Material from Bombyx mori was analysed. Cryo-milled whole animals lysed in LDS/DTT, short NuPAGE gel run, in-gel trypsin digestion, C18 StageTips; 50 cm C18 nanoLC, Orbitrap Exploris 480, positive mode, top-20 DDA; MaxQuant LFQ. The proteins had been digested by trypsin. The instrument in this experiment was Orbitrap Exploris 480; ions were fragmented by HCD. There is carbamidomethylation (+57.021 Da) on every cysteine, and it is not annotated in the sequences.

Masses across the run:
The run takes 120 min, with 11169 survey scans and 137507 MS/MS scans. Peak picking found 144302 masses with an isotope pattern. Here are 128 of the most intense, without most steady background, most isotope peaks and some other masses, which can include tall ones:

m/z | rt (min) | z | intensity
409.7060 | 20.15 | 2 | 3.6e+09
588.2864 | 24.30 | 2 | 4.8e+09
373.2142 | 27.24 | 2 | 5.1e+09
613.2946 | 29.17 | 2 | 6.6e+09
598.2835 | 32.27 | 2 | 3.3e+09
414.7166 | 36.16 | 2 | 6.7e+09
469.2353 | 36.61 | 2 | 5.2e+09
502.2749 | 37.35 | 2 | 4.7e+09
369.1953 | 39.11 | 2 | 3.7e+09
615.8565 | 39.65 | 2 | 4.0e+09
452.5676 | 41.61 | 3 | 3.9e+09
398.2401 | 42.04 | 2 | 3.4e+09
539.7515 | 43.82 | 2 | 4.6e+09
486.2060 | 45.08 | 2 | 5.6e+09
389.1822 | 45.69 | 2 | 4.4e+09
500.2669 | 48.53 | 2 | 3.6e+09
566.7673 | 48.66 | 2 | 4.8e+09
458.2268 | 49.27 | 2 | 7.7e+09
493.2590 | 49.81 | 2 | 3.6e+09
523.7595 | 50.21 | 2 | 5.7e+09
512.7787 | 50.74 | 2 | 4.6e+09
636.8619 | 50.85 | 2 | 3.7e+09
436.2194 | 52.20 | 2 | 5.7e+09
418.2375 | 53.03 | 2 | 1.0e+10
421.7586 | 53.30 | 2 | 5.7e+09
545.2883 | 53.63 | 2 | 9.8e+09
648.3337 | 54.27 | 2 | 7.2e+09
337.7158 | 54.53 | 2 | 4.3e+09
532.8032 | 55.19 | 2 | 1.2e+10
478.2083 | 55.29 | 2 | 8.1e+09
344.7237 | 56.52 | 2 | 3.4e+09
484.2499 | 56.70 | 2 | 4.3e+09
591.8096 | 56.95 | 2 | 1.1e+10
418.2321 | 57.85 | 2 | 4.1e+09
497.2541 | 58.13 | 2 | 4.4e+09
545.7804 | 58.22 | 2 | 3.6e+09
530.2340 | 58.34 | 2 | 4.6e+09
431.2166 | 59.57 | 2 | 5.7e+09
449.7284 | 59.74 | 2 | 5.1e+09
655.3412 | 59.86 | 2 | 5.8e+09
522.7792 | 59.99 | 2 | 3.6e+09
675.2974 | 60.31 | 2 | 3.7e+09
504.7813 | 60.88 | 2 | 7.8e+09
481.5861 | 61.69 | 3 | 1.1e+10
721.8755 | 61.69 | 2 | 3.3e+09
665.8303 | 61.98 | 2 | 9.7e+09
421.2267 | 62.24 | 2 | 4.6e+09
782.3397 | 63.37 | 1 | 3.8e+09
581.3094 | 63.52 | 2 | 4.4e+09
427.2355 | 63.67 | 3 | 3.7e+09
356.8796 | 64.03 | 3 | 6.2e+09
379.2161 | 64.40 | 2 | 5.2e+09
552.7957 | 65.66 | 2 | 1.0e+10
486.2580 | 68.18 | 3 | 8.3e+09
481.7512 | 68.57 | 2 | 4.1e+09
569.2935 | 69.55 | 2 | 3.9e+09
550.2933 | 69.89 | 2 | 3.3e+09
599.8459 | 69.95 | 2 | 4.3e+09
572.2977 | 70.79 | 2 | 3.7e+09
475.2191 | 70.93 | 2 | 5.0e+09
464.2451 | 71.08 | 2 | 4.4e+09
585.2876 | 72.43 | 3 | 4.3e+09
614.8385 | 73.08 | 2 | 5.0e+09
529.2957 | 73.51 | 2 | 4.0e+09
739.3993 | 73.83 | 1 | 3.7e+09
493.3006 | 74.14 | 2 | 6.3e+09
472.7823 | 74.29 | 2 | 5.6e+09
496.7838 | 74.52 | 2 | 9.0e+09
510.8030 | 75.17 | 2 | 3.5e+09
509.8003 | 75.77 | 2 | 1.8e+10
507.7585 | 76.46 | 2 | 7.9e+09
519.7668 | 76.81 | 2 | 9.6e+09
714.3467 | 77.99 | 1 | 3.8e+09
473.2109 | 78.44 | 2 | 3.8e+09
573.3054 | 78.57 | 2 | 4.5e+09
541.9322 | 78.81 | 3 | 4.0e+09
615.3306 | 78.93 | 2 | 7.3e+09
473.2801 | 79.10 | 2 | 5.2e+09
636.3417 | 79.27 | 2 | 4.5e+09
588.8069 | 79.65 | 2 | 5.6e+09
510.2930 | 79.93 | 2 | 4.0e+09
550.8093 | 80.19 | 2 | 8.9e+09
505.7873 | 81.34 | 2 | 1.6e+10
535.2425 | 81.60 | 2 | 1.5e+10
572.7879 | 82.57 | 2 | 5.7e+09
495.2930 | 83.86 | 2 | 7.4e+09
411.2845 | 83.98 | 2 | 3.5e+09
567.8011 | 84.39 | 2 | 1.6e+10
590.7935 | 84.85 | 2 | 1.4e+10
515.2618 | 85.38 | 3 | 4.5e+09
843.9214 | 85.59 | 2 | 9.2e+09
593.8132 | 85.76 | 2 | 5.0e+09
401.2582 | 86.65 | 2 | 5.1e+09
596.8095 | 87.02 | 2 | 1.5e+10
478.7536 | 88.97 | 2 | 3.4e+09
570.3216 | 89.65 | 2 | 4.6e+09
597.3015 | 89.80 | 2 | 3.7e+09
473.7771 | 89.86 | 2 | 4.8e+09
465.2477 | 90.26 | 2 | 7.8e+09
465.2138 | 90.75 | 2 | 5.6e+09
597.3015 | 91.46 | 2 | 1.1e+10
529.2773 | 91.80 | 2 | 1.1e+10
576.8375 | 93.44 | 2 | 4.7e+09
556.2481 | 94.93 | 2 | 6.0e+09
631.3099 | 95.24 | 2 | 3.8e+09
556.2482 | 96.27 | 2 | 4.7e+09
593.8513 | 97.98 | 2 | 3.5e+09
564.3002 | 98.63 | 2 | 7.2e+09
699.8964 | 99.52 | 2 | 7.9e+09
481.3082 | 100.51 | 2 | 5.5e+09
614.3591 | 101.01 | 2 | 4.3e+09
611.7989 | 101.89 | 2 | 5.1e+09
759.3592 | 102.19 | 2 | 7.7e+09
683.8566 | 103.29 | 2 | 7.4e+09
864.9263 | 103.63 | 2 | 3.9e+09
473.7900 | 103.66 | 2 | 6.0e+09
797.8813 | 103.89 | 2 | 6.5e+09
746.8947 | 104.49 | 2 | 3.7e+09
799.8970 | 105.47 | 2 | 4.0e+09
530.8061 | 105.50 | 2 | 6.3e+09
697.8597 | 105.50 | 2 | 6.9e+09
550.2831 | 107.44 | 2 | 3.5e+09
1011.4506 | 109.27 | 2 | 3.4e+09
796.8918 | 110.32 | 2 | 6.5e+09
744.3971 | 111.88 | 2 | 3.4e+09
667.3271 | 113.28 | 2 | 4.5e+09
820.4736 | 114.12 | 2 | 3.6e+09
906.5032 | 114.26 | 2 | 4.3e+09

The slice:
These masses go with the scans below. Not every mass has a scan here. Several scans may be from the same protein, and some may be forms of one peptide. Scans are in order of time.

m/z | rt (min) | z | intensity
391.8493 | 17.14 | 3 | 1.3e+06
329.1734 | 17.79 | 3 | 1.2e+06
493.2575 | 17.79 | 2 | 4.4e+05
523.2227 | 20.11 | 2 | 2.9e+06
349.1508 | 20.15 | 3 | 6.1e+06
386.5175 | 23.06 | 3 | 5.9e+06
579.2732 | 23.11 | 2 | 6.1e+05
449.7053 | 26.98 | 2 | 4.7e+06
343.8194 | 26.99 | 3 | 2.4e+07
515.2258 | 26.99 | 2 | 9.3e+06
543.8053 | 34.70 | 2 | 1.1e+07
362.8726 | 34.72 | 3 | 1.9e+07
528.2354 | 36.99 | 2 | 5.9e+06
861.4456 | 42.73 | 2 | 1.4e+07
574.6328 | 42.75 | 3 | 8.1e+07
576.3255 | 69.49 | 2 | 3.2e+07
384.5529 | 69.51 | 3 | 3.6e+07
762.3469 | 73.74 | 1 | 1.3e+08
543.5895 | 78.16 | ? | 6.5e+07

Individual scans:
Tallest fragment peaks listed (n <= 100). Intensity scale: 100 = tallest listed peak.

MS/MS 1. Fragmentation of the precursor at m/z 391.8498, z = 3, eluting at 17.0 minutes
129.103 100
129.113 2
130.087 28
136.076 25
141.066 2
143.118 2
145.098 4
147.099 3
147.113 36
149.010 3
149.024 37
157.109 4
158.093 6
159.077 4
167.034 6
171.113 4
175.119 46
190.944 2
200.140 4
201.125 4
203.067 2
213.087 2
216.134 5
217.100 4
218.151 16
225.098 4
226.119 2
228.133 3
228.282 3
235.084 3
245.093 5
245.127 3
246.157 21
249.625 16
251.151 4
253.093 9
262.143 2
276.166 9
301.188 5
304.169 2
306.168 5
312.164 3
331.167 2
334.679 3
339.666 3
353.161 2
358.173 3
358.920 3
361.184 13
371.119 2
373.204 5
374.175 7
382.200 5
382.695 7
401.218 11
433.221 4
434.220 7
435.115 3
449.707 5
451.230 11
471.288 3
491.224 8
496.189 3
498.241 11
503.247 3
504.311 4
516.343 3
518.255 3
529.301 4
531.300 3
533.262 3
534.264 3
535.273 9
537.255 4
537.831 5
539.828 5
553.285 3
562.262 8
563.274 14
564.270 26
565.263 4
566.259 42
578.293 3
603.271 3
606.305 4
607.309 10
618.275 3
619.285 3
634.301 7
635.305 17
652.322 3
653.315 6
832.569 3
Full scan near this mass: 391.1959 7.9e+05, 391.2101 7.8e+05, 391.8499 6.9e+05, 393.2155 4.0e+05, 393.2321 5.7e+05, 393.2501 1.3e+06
Ions assigned: 175.119 [y1 +R]; 246.157 [y2 +A]; 361.184 [y3 +D]; 498.241 [y4 +H]; 249.625 [y4^2+]; 306.168 [y5^2+ +L]; 449.707 [y8^2+ +GDD]; 157.109 [y1-H2O]; 158.093 [y1-NH3]; 129.113 [Imm-R]
What it could be: {"KM(ox)GDDLHDAR": "99%"}

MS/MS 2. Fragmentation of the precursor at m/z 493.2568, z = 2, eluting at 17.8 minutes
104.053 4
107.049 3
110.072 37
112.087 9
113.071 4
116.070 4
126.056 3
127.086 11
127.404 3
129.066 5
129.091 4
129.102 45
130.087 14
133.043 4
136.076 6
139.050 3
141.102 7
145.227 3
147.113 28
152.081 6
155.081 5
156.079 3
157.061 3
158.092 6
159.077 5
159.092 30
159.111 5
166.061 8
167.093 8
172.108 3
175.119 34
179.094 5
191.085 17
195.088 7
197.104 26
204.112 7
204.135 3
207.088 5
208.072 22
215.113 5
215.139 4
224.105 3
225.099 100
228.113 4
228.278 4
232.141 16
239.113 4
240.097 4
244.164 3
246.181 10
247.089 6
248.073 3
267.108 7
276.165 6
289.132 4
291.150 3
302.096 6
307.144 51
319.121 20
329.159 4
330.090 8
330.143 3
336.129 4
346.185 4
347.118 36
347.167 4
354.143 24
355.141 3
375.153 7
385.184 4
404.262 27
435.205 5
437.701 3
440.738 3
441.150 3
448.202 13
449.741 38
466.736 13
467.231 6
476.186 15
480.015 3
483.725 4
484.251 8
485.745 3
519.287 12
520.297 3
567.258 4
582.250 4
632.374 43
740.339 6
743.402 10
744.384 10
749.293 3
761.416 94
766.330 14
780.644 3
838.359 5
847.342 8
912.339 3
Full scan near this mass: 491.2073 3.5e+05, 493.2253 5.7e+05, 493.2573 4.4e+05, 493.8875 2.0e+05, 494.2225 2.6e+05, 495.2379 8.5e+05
Ions assigned: 175.119 [y1 +R]; 276.165 [y2 +T]; 404.262 [y3 +K]; 519.287 [y4 +D]; 632.374 [y5 +L]; 761.416 [y6 +E]; 449.741 [y7^2+ +H]; 225.099 [b2 +SH]; 354.143 [b3 +E]; 467.231 [b4 +L]; 582.250 [b5 +D]; 158.092 [y1-NH3]; 743.402 [y6-H2O]; 744.384 [y6-NH3]; 440.738 [y7-H2O^2+]; 207.088 [b2-H2O]; 336.129 [b3-H2O]; 347.167 [b6-NH3^2+]; 197.104 [a2]; 484.251 [parent-H2O^2+]; 239.113 [int HE-CO]; 267.108 [int HE]; 110.072 [Imm-H]; 112.087 [Imm-R-NH3]
What it could be: {"SHELDKTR": "99%"}

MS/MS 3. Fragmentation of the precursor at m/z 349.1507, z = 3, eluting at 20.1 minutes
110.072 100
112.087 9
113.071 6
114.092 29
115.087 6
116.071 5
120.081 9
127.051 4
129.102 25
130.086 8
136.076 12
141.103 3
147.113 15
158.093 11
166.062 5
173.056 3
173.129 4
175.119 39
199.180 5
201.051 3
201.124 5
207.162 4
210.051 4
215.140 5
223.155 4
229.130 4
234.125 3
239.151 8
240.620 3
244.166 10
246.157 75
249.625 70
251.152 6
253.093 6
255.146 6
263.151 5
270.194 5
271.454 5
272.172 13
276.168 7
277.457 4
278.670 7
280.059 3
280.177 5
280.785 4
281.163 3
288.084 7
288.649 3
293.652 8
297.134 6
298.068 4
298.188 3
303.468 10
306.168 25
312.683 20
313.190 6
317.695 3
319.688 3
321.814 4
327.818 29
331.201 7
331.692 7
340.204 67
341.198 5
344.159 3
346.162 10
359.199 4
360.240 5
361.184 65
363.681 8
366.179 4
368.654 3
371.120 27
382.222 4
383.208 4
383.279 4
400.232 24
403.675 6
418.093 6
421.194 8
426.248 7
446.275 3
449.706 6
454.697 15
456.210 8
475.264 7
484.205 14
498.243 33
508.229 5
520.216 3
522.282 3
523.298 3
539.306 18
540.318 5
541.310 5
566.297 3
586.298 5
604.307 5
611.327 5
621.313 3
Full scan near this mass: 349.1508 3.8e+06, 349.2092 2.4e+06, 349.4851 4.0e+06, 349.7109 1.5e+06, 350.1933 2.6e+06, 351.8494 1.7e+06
Against scan 1, this peptide measures about 128.10 Da lighter. Recurring here: scan 1's y1, y2, y3, y4, y4^2+, y5^2+ and y8^2+.
Ions assigned: 175.119 [y1 +R]; 246.157 [y2 +A]; 361.184 [y3 +D]; 498.243 [y4 +H]; 249.625 [y4^2+]; 611.327 [y5 +L]; 306.168 [y5^2+]; 363.681 [y6^2+ +D]; 421.194 [y7^2+ +D]; 449.706 [y8^2+ +G]; 158.093 [y1-NH3]; 229.130 [y2-NH3]; 344.159 [y3-NH3]; 240.620 [y4-H2O^2+]; 371.120 [b4-CH4SO]; 484.205 [b5-CH4SO]; 327.818 [parent-CH4SO^3+]; 173.056 [int GD]; 223.155 [int LH-CO]; 251.152 [int LH]; 253.093 [int HD]; 288.084 [int GDD]; 366.179 [int DLH]; 110.072 [Imm-H]; 112.087 [Imm-R-NH3]
What it could be: {"M(ox)GDDLHDAR": "99%"}

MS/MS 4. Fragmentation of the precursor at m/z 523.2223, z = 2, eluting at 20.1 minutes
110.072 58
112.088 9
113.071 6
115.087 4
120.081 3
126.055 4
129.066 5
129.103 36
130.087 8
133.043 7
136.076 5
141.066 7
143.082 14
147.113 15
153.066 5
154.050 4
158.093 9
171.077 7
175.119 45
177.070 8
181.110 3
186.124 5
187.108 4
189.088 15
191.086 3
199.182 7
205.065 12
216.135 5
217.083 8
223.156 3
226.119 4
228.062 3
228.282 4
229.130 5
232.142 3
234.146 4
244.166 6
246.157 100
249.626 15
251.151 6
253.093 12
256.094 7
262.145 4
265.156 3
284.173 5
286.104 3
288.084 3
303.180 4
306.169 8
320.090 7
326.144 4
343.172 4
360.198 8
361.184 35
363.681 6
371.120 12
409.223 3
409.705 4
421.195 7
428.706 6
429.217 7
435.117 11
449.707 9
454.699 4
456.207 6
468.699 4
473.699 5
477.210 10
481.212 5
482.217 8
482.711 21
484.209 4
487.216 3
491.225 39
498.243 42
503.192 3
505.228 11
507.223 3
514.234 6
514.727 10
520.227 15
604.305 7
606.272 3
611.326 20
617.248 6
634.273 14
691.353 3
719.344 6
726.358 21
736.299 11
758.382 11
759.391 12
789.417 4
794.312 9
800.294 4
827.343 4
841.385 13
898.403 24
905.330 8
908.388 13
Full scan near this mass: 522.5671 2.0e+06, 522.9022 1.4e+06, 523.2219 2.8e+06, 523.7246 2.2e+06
Same neutral mass as scan 3, in a different charge state and at about the same time. Shared peaks include scan 3's y3, y4, y4^2+, y5, y5^2+, y6^2+, y7^2+ and y8^2+.
Ions assigned: 175.119 [y1 +R]; 246.157 [y2 +A]; 361.184 [y3 +D]; 498.243 [y4 +H]; 249.626 [y4^2+]; 611.326 [y5 +L]; 306.169 [y5^2+]; 726.358 [y6 +D]; 363.681 [y6^2+]; 841.385 [y7 +D]; 421.195 [y7^2+]; 898.403 [y8 +G]; 449.707 [y8^2+]; 205.065 [b2 +M(ox)G]; 320.090 [b3 +D]; 435.117 [b4 +D]; 800.294 [b7 +LHD]; 158.093 [y1-NH3]; 229.130 [y2-NH3]; 343.172 [y3-H2O]; 481.212 [y4-NH3]; 141.066 [b2-CH4SO]; 256.094 [b3-CH4SO]; 371.120 [b4-CH4SO]; 177.070 [a2]; 491.225 [parent-CH4SO^2+]; 223.156 [int LH-CO]; 251.151 [int LH]; 253.093 [int HD]; 288.084 [int GDD]; 110.072 [Imm-H]; 112.088 [Imm-R-NH3]
What it could be: {"M(ox)GDDLHDAR": "99%"}

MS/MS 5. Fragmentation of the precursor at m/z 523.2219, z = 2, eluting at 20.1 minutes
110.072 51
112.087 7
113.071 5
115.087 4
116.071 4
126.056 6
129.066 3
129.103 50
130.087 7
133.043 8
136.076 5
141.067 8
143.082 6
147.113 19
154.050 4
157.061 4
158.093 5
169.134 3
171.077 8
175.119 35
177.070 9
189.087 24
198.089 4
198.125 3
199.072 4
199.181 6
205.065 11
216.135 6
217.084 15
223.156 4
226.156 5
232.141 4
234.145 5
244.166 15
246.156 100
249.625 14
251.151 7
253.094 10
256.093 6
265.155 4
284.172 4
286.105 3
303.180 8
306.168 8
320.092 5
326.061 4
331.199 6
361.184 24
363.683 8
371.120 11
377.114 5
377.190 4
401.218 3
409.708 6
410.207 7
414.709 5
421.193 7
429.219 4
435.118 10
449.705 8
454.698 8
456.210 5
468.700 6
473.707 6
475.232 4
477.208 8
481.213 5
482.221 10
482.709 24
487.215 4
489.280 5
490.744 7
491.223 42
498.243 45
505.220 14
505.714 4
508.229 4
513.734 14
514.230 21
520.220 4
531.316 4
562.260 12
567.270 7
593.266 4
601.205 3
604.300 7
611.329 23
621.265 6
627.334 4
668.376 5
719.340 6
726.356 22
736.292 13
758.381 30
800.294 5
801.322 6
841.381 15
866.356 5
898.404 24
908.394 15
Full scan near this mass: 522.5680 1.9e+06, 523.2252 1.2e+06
Same precursor as scan 4 and at about the same time. The peaks in common include scan 4's y5, y5^2+, y6, y6^2+, y7, y7^2+, y8 and y8^2+.
Ions assigned: 175.119 [y1 +R]; 246.156 [y2 +A]; 361.184 [y3 +D]; 498.243 [y4 +H]; 249.625 [y4^2+]; 611.329 [y5 +L]; 306.168 [y5^2+]; 726.356 [y6 +D]; 363.683 [y6^2+]; 841.381 [y7 +D]; 421.193 [y7^2+]; 898.404 [y8 +G]; 449.705 [y8^2+]; 205.065 [b2 +M(ox)G]; 320.092 [b3 +D]; 435.118 [b4 +D]; 800.294 [b7 +LHD]; 158.093 [y1-NH3]; 481.213 [y4-NH3]; 141.067 [b2-CH4SO]; 256.093 [b3-CH4SO]; 371.120 [b4-CH4SO]; 621.265 [b6-CH4SO]; 736.292 [b7-CH4SO]; 177.070 [a2]; 491.223 [parent-CH4SO^2+]; 110.072 [Imm-H]; 112.087 [Imm-R-NH3]
What it could be: {"M(ox)GDDLHDAR": "99%"}
Probable co-eluting peptide: M(ox)NDHSISPK/2 at m/z 522.74, with 147.113 [y1]; 244.166 [y2]; 331.199 [y3]; 377.114 [b3]; 531.316 [y5]; 601.205 [b5]; 668.376 [y6]; 801.322 [b7]

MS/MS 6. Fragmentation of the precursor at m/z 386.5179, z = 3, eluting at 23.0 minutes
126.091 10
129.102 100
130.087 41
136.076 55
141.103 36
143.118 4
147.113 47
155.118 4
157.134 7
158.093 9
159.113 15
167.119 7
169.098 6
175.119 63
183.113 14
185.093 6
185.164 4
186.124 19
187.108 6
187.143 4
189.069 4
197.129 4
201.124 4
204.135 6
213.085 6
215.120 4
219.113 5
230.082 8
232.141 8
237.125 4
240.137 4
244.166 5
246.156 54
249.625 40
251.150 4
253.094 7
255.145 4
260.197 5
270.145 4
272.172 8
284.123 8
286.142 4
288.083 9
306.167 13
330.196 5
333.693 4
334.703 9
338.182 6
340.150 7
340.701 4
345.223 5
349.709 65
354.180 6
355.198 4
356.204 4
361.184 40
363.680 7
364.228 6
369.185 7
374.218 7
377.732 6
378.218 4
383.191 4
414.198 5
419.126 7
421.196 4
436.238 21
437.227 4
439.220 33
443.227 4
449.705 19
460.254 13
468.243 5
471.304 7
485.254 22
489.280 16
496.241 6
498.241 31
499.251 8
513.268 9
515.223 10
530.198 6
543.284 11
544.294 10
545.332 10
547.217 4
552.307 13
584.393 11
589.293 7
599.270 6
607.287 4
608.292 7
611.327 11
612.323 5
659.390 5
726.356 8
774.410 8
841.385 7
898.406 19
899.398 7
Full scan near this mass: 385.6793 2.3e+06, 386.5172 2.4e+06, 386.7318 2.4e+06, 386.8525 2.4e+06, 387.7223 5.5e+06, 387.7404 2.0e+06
Against scan 1, this peptide measures about 16.00 Da lighter. Shared peaks include scan 1's y1, y2, y3, y4, y4^2+, y5^2+ and y8^2+.
Ions assigned: 175.119 [y1 +R]; 246.156 [y2 +A]; 361.184 [y3 +D]; 498.241 [y4 +H]; 249.625 [y4^2+]; 611.327 [y5 +L]; 306.167 [y5^2+]; 726.356 [y6 +D]; 363.680 [y6^2+]; 841.385 [y7 +D]; 421.196 [y7^2+]; 898.406 [y8 +G]; 449.705 [y8^2+]; 515.223 [y9^2+ +M]; 547.217 [b5]; 158.093 [y1-NH3]; 530.198 [b5-NH3]; 288.083 [int GDD]; 419.126 [int MGDD]
What it could be: {"KMGDDLHDAR": "99%"}

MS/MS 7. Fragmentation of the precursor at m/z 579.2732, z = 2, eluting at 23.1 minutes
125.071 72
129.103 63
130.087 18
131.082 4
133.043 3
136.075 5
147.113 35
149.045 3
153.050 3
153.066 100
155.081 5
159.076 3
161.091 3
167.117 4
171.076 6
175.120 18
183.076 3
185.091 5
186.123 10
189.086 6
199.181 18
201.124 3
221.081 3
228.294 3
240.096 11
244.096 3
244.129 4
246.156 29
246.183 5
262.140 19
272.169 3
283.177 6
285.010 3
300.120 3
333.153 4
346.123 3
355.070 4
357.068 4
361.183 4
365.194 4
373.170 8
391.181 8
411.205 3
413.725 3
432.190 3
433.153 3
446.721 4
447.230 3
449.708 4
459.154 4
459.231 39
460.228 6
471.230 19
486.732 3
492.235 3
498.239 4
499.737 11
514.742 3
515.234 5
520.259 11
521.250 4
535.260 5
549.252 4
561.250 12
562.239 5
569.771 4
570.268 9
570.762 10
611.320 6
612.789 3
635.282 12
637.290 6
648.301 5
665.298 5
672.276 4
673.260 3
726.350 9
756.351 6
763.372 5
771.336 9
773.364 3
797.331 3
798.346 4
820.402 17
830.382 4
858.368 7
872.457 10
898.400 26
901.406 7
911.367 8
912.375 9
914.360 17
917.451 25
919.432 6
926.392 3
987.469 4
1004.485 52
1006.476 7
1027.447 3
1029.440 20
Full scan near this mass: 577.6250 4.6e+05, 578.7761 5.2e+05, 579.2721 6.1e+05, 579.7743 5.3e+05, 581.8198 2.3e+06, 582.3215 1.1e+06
Same neutral mass as scan 6, at another charge and at about the same time. Recurring here: that scan's y2, y3, y4, y5, y6, y8, y8^2+ and y9^2+.
Ions assigned: 175.120 [y1 +R]; 246.156 [y2 +A]; 361.183 [y3 +D]; 498.239 [y4 +H]; 611.320 [y5 +L]; 726.350 [y6 +D]; 898.400 [y8 +GD]; 449.708 [y8^2+]; 1029.440 [y9 +M]; 515.234 [y9^2+]; 432.190 [b4]; 912.375 [b8]; 570.268 [parent-H2O^2+]; 570.762 [parent-NH3^2+]
What it could be: {"KMGDDLHDAR": "99%"}

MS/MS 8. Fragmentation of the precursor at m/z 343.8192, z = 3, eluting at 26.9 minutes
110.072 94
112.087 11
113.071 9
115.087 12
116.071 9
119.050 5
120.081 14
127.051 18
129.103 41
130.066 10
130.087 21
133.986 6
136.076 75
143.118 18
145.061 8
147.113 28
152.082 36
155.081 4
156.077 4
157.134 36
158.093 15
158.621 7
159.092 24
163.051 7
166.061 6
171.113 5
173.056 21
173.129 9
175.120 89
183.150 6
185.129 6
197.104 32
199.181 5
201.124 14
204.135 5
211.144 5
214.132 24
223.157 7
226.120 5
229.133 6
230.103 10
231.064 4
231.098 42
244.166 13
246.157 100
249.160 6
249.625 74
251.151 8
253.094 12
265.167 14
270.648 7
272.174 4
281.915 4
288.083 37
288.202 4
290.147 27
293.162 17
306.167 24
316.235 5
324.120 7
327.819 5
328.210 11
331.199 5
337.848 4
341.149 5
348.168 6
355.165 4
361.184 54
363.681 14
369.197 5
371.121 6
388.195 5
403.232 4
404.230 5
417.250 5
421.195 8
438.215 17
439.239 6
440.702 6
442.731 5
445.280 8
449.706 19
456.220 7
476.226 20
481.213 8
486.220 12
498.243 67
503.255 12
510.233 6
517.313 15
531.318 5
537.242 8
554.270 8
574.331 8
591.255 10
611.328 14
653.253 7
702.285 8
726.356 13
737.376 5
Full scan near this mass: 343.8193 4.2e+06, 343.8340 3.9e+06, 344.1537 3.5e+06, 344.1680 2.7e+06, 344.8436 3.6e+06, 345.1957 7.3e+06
Against scan 5, the neutral mass is about 15.99 Da lighter. Recurring here: scan 5's y4, y4^2+, y5, y5^2+, y6, y6^2+, y7^2+ and y8^2+.
Ions assigned: 175.120 [y1 +R]; 246.157 [y2 +A]; 361.184 [y3 +D]; 498.243 [y4 +H]; 249.625 [y4^2+]; 611.328 [y5 +L]; 306.167 [y5^2+]; 726.356 [y6 +D]; 363.681 [y6^2+]; 421.195 [y7^2+ +D]; 449.706 [y8^2+ +G]; 158.093 [y1-NH3]; 229.133 [y2-NH3]; 481.213 [y4-NH3]; 355.165 [y6-NH3^2+]; 440.702 [y8-H2O^2+]; 288.083 [int GDD]; 110.072 [Imm-H]; 112.087 [Imm-R-NH3]
What it could be: {"MGDDLHDAR": "99%"}

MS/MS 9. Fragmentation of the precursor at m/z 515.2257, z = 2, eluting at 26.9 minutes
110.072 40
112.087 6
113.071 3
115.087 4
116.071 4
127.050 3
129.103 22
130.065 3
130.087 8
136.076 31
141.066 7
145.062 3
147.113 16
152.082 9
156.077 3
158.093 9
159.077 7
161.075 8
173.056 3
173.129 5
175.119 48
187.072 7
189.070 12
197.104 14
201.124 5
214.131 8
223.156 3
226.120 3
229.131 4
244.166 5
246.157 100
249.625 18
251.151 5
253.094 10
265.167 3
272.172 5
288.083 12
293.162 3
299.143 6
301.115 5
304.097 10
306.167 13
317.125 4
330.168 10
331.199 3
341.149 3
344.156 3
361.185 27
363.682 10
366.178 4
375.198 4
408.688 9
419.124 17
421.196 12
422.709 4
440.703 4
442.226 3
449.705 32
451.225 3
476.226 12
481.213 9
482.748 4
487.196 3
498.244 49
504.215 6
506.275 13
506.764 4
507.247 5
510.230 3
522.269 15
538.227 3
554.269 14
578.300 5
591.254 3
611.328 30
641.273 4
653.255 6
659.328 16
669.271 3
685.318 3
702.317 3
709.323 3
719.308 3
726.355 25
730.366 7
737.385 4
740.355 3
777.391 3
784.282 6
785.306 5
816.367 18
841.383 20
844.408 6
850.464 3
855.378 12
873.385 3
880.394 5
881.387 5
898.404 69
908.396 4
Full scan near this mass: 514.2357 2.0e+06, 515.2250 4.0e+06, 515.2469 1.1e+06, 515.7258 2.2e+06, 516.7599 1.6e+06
Same neutral mass as scan 8, in a different charge state and at about the same time. Shared peaks include that scan's y4, y4^2+, y5, y5^2+, y6, y6^2+, y7^2+ and y8^2+.
Ions assigned: 175.119 [y1 +R]; 246.157 [y2 +A]; 361.185 [y3 +D]; 498.244 [y4 +H]; 249.625 [y4^2+]; 611.328 [y5 +L]; 306.167 [y5^2+]; 726.355 [y6 +D]; 363.682 [y6^2+]; 841.383 [y7 +D]; 421.196 [y7^2+]; 898.404 [y8 +G]; 449.705 [y8^2+]; 189.070 [b2 +MG]; 304.097 [b3 +D]; 419.124 [b4 +D]; 669.271 [b6 +LH]; 158.093 [y1-NH3]; 229.131 [y2-NH3]; 344.156 [y3-NH3]; 481.213 [y4-NH3]; 709.323 [y6-NH3]; 880.394 [y8-H2O]; 440.703 [y8-H2O^2+]; 161.075 [a2]; 641.273 [a6]; 145.062 [int GD-CO]; 159.077 [int DA-CO]; 173.056 [int GD]; 187.072 [int DA]; 223.156 [int LH-CO]; 251.151 [int LH]; 253.094 [int HD]; 288.083 [int GDD]; 366.178 [int DLH]; 110.072 [Imm-H]; 112.087 [Imm-R-NH3]
What it could be: {"MGDDLHDAR": "99%"}

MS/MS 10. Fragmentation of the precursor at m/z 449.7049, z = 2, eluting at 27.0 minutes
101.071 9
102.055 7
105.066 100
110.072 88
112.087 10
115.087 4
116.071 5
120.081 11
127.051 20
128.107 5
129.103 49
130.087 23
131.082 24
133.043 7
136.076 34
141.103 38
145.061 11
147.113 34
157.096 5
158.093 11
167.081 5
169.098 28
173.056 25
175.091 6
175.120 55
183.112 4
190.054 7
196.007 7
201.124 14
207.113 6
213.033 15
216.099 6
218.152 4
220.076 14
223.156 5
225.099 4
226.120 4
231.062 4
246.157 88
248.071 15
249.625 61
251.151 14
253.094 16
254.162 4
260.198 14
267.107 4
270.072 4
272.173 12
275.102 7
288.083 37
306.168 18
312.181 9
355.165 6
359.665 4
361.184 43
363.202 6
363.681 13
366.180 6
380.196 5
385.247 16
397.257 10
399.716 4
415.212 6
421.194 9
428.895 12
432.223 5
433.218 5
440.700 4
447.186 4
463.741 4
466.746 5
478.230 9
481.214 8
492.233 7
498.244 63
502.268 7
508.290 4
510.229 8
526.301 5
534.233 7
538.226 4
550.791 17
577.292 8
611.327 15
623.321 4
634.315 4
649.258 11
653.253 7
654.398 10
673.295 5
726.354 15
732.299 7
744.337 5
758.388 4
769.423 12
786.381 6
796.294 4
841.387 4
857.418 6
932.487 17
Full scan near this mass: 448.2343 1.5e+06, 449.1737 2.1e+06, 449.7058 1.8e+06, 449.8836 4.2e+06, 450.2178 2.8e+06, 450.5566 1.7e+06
Relative to scan 8, the neutral mass is about 131.04 Da lighter. The two peak together, so the shorter may have broken off the longer in the ion source. Recurring here: that scan's y3, y4, y4^2+, y5, y5^2+, y6, y6^2+ and y7^2+.
Ions assigned: 175.120 [y1 +R]; 246.157 [y2 +A]; 361.184 [y3 +D]; 498.244 [y4 +H]; 249.625 [y4^2+]; 611.327 [y5 +L]; 306.168 [y5^2+]; 726.354 [y6 +D]; 363.681 [y6^2+]; 841.387 [y7 +D]; 421.194 [y7^2+]; 173.056 [b2 +GD]; 288.083 [b3 +D]; 538.226 [b5 +LH]; 653.253 [b6 +D]; 158.093 [y1-NH3]; 481.214 [y4-NH3]; 355.165 [y6-NH3^2+]; 270.072 [b3-H2O]; 145.061 [a2]; 510.229 [a5]; 440.700 [parent-H2O^2+]; 223.156 [int LH-CO]; 225.099 [int HD-CO]; 231.062 [int DD]; 251.151 [int LH]; 253.094 [int HD]; 366.180 [int DLH]; 110.072 [Imm-H]; 112.087 [Imm-R-NH3]
What it could be: {"GDDLHDAR": "99%"}

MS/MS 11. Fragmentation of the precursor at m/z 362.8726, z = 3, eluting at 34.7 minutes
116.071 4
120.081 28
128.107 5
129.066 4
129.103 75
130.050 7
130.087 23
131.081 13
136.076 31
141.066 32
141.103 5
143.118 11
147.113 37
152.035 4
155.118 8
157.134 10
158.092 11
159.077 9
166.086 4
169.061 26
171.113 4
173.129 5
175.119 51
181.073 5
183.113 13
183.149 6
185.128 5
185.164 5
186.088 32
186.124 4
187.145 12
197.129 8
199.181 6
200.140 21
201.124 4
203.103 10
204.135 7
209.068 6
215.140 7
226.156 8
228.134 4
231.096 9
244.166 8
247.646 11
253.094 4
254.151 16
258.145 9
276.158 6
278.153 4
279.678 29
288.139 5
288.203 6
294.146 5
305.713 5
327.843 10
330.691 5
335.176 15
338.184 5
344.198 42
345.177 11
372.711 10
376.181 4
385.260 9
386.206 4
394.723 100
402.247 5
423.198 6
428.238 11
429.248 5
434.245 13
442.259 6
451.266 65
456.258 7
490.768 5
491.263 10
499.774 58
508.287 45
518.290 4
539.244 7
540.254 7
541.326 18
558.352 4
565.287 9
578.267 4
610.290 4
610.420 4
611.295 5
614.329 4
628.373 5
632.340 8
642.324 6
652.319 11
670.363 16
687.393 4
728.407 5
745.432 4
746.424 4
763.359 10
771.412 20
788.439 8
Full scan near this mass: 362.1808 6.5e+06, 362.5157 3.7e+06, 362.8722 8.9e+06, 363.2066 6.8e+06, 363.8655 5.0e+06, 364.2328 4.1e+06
Ions assigned: 175.119 [y1 +R]; 558.352 [y4 +LNR]; 279.678 [y4^2+]; 687.393 [y5 +E]; 344.198 [y5^2+]; 788.439 [y6 +T]; 394.723 [y6^2+]; 451.266 [y7^2+ +I]; 508.287 [y8^2+ +N]; 186.088 [b2 +AN]; 428.238 [y3-NH3]; 541.326 [y4-NH3]; 670.363 [y5-NH3]; 771.412 [y6-NH3]; 386.206 [y6-NH3^2+]; 442.259 [y7-H2O^2+]; 499.774 [y8-NH3^2+]; 169.061 [b2-NH3]; 158.092 [a2]; 187.145 [int IT-CO]; 197.129 [int IT-H2O]; 200.140 [int NI-CO]; 203.103 [int TE-CO]; 215.140 [int IT]; 228.134 [int NI]; 231.096 [int TE]
What it could be: {"ANITELNRR": "99%"}

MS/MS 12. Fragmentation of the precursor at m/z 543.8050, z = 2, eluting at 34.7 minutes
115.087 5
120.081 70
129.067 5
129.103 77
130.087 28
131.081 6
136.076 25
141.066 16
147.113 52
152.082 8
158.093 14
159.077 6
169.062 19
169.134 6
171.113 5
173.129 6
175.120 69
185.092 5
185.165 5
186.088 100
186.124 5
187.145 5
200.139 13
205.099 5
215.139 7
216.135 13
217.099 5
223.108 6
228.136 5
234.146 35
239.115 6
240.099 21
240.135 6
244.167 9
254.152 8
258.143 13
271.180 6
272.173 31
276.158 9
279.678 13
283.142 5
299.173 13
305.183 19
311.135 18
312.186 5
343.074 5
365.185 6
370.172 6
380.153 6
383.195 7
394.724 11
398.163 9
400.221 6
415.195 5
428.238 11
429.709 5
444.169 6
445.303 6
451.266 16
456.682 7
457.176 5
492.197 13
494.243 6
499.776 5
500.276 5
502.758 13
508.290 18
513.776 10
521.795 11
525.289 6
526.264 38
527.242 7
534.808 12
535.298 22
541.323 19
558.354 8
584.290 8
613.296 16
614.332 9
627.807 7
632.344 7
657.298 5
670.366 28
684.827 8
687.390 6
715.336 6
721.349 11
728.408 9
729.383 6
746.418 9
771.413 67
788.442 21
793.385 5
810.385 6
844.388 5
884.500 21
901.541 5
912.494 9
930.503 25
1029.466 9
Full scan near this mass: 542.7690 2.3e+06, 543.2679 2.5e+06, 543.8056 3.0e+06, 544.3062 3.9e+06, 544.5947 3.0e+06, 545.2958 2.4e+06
The same neutral mass as scan 11, in a different charge state and at about the same time. Shared peaks include that scan's y1, y4, y4^2+, y5, y6, y6^2+, y7^2+ and y8^2+.
Ions assigned: 175.120 [y1 +R]; 558.354 [y4 +LNR]; 279.678 [y4^2+]; 687.390 [y5 +E]; 788.442 [y6 +T]; 394.724 [y6^2+]; 451.266 [y7^2+ +I]; 508.290 [y8^2+ +N]; 186.088 [b2 +AN]; 299.173 [b3 +I]; 400.221 [b4 +T]; 912.494 [b8]; 428.238 [y3-NH3]; 541.323 [y4-NH3]; 670.366 [y5-NH3]; 771.413 [y6-NH3]; 884.500 [y7-NH3]; 499.776 [y8-NH3^2+]; 169.062 [b2-NH3]; 383.195 [b4-NH3]; 158.093 [a2]; 271.180 [a3]; 535.298 [parent-NH3^2+]; 500.276 [y8-NH3^2+ M+1]
What it could be: {"ANITELNRR": "98%"}

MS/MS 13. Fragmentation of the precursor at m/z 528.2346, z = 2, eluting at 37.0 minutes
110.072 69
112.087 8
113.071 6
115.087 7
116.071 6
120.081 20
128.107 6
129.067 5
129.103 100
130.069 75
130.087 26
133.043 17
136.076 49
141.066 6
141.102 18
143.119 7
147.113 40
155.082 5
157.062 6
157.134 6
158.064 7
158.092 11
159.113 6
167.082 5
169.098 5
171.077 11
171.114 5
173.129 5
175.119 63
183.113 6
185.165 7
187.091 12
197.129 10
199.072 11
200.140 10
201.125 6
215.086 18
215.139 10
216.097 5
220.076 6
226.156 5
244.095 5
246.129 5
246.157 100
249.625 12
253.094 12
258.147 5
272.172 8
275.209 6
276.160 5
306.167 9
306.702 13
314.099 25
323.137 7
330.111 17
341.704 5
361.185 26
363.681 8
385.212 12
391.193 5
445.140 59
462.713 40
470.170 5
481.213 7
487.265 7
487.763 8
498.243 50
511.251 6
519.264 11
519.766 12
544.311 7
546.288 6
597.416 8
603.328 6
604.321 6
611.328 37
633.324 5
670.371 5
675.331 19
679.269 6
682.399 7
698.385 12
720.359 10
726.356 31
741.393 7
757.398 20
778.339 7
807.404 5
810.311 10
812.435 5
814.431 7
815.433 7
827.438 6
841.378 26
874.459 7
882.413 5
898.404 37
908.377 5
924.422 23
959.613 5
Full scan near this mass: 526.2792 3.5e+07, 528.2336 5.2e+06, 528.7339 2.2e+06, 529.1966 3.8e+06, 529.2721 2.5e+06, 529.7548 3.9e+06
Compared with scan 9, the neutral mass is about 26.02 Da heavier. The peaks in common include that scan's y4, y4^2+, y5, y5^2+, y6, y6^2+, y7 and y8. Shifted by that mass: that scan's b2 to 215.086, b3 to 330.111, b4 to 445.140.
Ions assigned: 175.119 [y1 +R]; 246.157 [y2 +A]; 361.185 [y3 +D]; 498.243 [y4 +H]; 249.625 [y4^2+]; 611.328 [y5 +L]; 306.167 [y5^2+]; 726.356 [y6 +D]; 363.681 [y6^2+]; 841.378 [y7 +D]; 898.404 [y8 +G]; 158.064 [b1 +(+26)-M]; 215.086 [b2 +G]; 330.111 [b3 +D]; 445.140 [b4 +D]; 810.311 [b7 +LHD]; 158.092 [y1-NH3]; 481.213 [y4-NH3]; 130.069 [a1]; 187.091 [a2]; 253.094 [int HD]; 110.072 [Imm-H]; 112.087 [Imm-R-NH3]
What it could be: {"(+26)-MGDDLHDAR": "85%"}

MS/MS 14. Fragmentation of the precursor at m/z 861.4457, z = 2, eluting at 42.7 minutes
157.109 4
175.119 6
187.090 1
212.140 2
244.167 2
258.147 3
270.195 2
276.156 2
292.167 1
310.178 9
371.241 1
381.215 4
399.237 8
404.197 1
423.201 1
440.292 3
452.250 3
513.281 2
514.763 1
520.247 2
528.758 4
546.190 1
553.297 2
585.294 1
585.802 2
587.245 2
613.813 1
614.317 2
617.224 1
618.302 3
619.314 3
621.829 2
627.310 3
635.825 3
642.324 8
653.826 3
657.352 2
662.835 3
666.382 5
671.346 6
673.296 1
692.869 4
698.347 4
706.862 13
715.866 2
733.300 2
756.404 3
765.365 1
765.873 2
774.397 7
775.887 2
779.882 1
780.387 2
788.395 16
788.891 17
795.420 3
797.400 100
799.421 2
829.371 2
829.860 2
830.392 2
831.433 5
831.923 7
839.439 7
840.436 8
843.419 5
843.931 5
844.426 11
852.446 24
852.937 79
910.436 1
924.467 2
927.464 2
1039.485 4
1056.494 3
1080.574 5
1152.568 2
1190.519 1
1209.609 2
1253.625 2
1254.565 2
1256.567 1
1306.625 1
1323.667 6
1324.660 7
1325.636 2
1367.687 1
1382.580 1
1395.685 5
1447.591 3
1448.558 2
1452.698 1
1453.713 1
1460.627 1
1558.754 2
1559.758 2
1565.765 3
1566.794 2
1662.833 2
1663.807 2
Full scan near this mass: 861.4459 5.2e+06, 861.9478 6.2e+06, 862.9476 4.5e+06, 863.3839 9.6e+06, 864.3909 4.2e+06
Ions assigned: 310.178 [y2 +YK]; 381.215 [y3 +A]; 452.250 [y4 +A]; 553.297 [y5 +T]; 666.382 [y6 +L]; 795.420 [y7 +E]; 924.467 [y8 +E]; 1080.574 [y9 +R]; 1209.609 [y10 +E]; 1323.667 [y11 +N]; 1452.698 [y12 +E]; 1565.765 [y13 +L]; 270.195 [b2 +RL]; 399.237 [b3 +E]; 513.281 [b4 +N]; 642.324 [b5 +E]; 927.464 [b7 +RE]; 1056.494 [b8 +E]; 528.758 [b8^2+]; 585.294 [b9^2+ +L]; 635.825 [b10^2+ +T]; 671.346 [b11^2+ +A]; 706.862 [b12^2+ +A]; 788.395 [b13^2+ +Y]; 292.167 [y2-H2O]; 1306.625 [y11-NH3]; 653.826 [y11-NH3^2+]; 774.397 [y13-H2O^2+]; 910.436 [b7-NH3]; 1039.485 [b8-NH3]; 520.247 [b8-NH3^2+]; 1152.568 [b9-NH3]; 1253.625 [b10-NH3]; 627.310 [b10-NH3^2+]; 1324.660 [b11-NH3]; 662.835 [b11-NH3^2+]; 1395.685 [b12-NH3]; 698.347 [b12-NH3^2+]; 1558.754 [b13-NH3]; 779.882 [b13-NH3^2+]; 371.241 [a3]; 852.446 [parent-H2O^2+]; 852.937 [parent-NH3^2+]; 780.387 [b13-NH3^2+ M+1]; 788.891 [b13^2+ M+1]; 1453.713 [y12 M+1]; 1559.758 [b13-NH3 M+1]
What it could be: {"RLENEREELTAAYK": "99%"}

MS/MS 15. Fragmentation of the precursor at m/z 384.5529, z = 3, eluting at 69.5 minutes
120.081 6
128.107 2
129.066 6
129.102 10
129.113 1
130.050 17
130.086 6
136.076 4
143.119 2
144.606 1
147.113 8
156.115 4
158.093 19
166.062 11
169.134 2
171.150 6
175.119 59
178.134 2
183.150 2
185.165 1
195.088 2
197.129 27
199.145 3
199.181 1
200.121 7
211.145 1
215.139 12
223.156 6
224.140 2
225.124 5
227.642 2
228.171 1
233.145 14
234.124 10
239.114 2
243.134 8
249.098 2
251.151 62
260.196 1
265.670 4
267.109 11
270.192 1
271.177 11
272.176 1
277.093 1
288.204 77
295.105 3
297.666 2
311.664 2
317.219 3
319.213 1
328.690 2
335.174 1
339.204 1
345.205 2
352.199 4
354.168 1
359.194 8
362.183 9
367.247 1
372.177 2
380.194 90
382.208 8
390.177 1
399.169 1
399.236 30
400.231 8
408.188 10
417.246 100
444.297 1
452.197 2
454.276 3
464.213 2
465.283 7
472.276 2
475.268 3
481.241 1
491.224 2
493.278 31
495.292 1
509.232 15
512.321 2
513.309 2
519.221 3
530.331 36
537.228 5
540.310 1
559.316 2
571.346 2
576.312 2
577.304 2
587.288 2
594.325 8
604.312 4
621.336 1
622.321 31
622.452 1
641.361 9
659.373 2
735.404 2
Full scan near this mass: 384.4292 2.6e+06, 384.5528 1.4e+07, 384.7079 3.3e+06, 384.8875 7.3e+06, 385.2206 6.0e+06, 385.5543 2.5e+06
Ions assigned: 175.119 [y1 +R]; 288.204 [y2 +L]; 144.606 [y2^2+]; 417.246 [y3 +E]; 530.331 [y4 +I]; 265.670 [y4^2+]; 659.373 [y5 +E]; 251.151 [b2 +LH]; 380.194 [b3 +E]; 493.278 [b4 +L]; 622.321 [b5 +E]; 311.664 [b5^2+]; 735.404 [b6 +I]; 158.093 [y1-NH3]; 270.192 [y2-H2O]; 271.177 [y2-NH3]; 399.236 [y3-H2O]; 200.121 [y3-H2O^2+]; 512.321 [y4-H2O]; 513.309 [y4-NH3]; 641.361 [y5-H2O]; 362.183 [b3-H2O]; 475.268 [b4-H2O]; 604.312 [b5-H2O]; 223.156 [a2]; 352.199 [a3]; 465.283 [a4]; 594.325 [a5]; 215.139 [int EL-CO]; 225.124 [int EL-H2O]; 239.114 [int HE-CO]; 243.134 [int EL]; 249.098 [int HE-H2O]; 267.109 [int HE]; 354.168 [int ELE-H2O]; 372.177 [int ELE]; 129.113 [Imm-R]
What it could be: {"LHELEIELR": "99%"}

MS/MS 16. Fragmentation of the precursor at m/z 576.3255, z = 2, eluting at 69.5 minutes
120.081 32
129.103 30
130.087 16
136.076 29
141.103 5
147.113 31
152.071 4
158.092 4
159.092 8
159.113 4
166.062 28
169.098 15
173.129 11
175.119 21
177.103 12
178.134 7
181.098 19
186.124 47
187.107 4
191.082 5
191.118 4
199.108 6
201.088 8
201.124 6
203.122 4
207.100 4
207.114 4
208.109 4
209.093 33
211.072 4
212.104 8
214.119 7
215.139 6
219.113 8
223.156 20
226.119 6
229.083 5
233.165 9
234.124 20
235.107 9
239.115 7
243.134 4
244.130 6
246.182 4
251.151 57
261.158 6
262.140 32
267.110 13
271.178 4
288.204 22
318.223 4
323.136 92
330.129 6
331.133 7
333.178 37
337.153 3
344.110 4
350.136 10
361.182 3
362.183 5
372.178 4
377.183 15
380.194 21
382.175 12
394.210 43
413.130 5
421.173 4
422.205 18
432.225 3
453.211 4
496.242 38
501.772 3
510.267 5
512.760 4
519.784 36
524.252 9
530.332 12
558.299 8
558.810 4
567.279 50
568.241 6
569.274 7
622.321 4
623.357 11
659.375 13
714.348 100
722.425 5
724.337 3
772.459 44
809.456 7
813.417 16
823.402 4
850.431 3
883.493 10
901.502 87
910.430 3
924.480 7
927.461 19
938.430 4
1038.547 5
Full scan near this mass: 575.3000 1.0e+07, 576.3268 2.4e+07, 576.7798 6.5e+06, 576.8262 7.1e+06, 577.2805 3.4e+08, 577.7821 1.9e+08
The same neutral mass as scan 15, at another charge and at about the same time. Recurring here: scan 15's b2, b3, b5, y1, y2, y4 and y5.
Ions assigned: 175.119 [y1 +R]; 288.204 [y2 +L]; 530.332 [y4 +IE]; 659.375 [y5 +E]; 772.459 [y6 +L]; 901.502 [y7 +E]; 519.784 [y8^2+ +H]; 251.151 [b2 +LH]; 380.194 [b3 +E]; 622.321 [b5 +LE]; 158.092 [y1-NH3]; 271.178 [y2-NH3]; 883.493 [y7-H2O]; 362.183 [b3-H2O]; 223.156 [a2]; 372.178 [int ELE]
What it could be: {"LHELEIELR": "99%"}
Probable co-eluting peptide: EPNVFAYADK/2 at m/z 577.28, with 147.113 [y1]; 262.140 [y2]; 333.178 [y3]; 496.242 [y4]; 567.279 [y5]; 714.348 [y6]; 813.417 [y7]; 927.461 [y8]

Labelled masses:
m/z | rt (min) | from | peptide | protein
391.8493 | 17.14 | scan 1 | KM(ox)GDDLHDAR | Paramyosin (B3VTP0)
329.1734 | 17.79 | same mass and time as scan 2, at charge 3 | SHELDKTR | Paramyosin (B3VTP0)
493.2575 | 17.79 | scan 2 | SHELDKTR | Paramyosin (B3VTP0)
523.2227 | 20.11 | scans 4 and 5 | M(ox)GDDLHDAR | Paramyosin (B3VTP0)
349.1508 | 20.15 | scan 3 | M(ox)GDDLHDAR | Paramyosin (B3VTP0)
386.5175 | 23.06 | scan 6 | KMGDDLHDAR | Paramyosin (B3VTP0)
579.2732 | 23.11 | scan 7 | KMGDDLHDAR | Paramyosin (B3VTP0)
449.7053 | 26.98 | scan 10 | GDDLHDAR | Paramyosin (B3VTP0)
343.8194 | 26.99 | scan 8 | MGDDLHDAR | Paramyosin (B3VTP0)
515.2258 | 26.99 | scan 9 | MGDDLHDAR | Paramyosin (B3VTP0)
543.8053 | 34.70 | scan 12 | ANITELNRR | Paramyosin (B3VTP0)
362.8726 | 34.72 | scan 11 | ANITELNRR | Paramyosin (B3VTP0)
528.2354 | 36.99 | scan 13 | (+26)-MGDDLHDAR | Paramyosin (B3VTP0)
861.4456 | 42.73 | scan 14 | RLENEREELTAAYK | Paramyosin (B3VTP0)
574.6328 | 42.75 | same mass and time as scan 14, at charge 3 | RLENEREELTAAYK | Paramyosin (B3VTP0)
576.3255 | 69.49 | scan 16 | LHELEIELR | Paramyosin (B3VTP0)
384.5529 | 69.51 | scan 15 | LHELEIELR | Paramyosin (B3VTP0)
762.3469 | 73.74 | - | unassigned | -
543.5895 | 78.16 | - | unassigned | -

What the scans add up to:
- Scans 1, 2, 3, 4, 5, 6, 7, 8, 9, 10, 11, 12, 13, 14, 15 and 16: 7 peptides of Paramyosin (100174848, B3VTP0). These scans cover residues 410-417 and 429-470 of its 878 residues.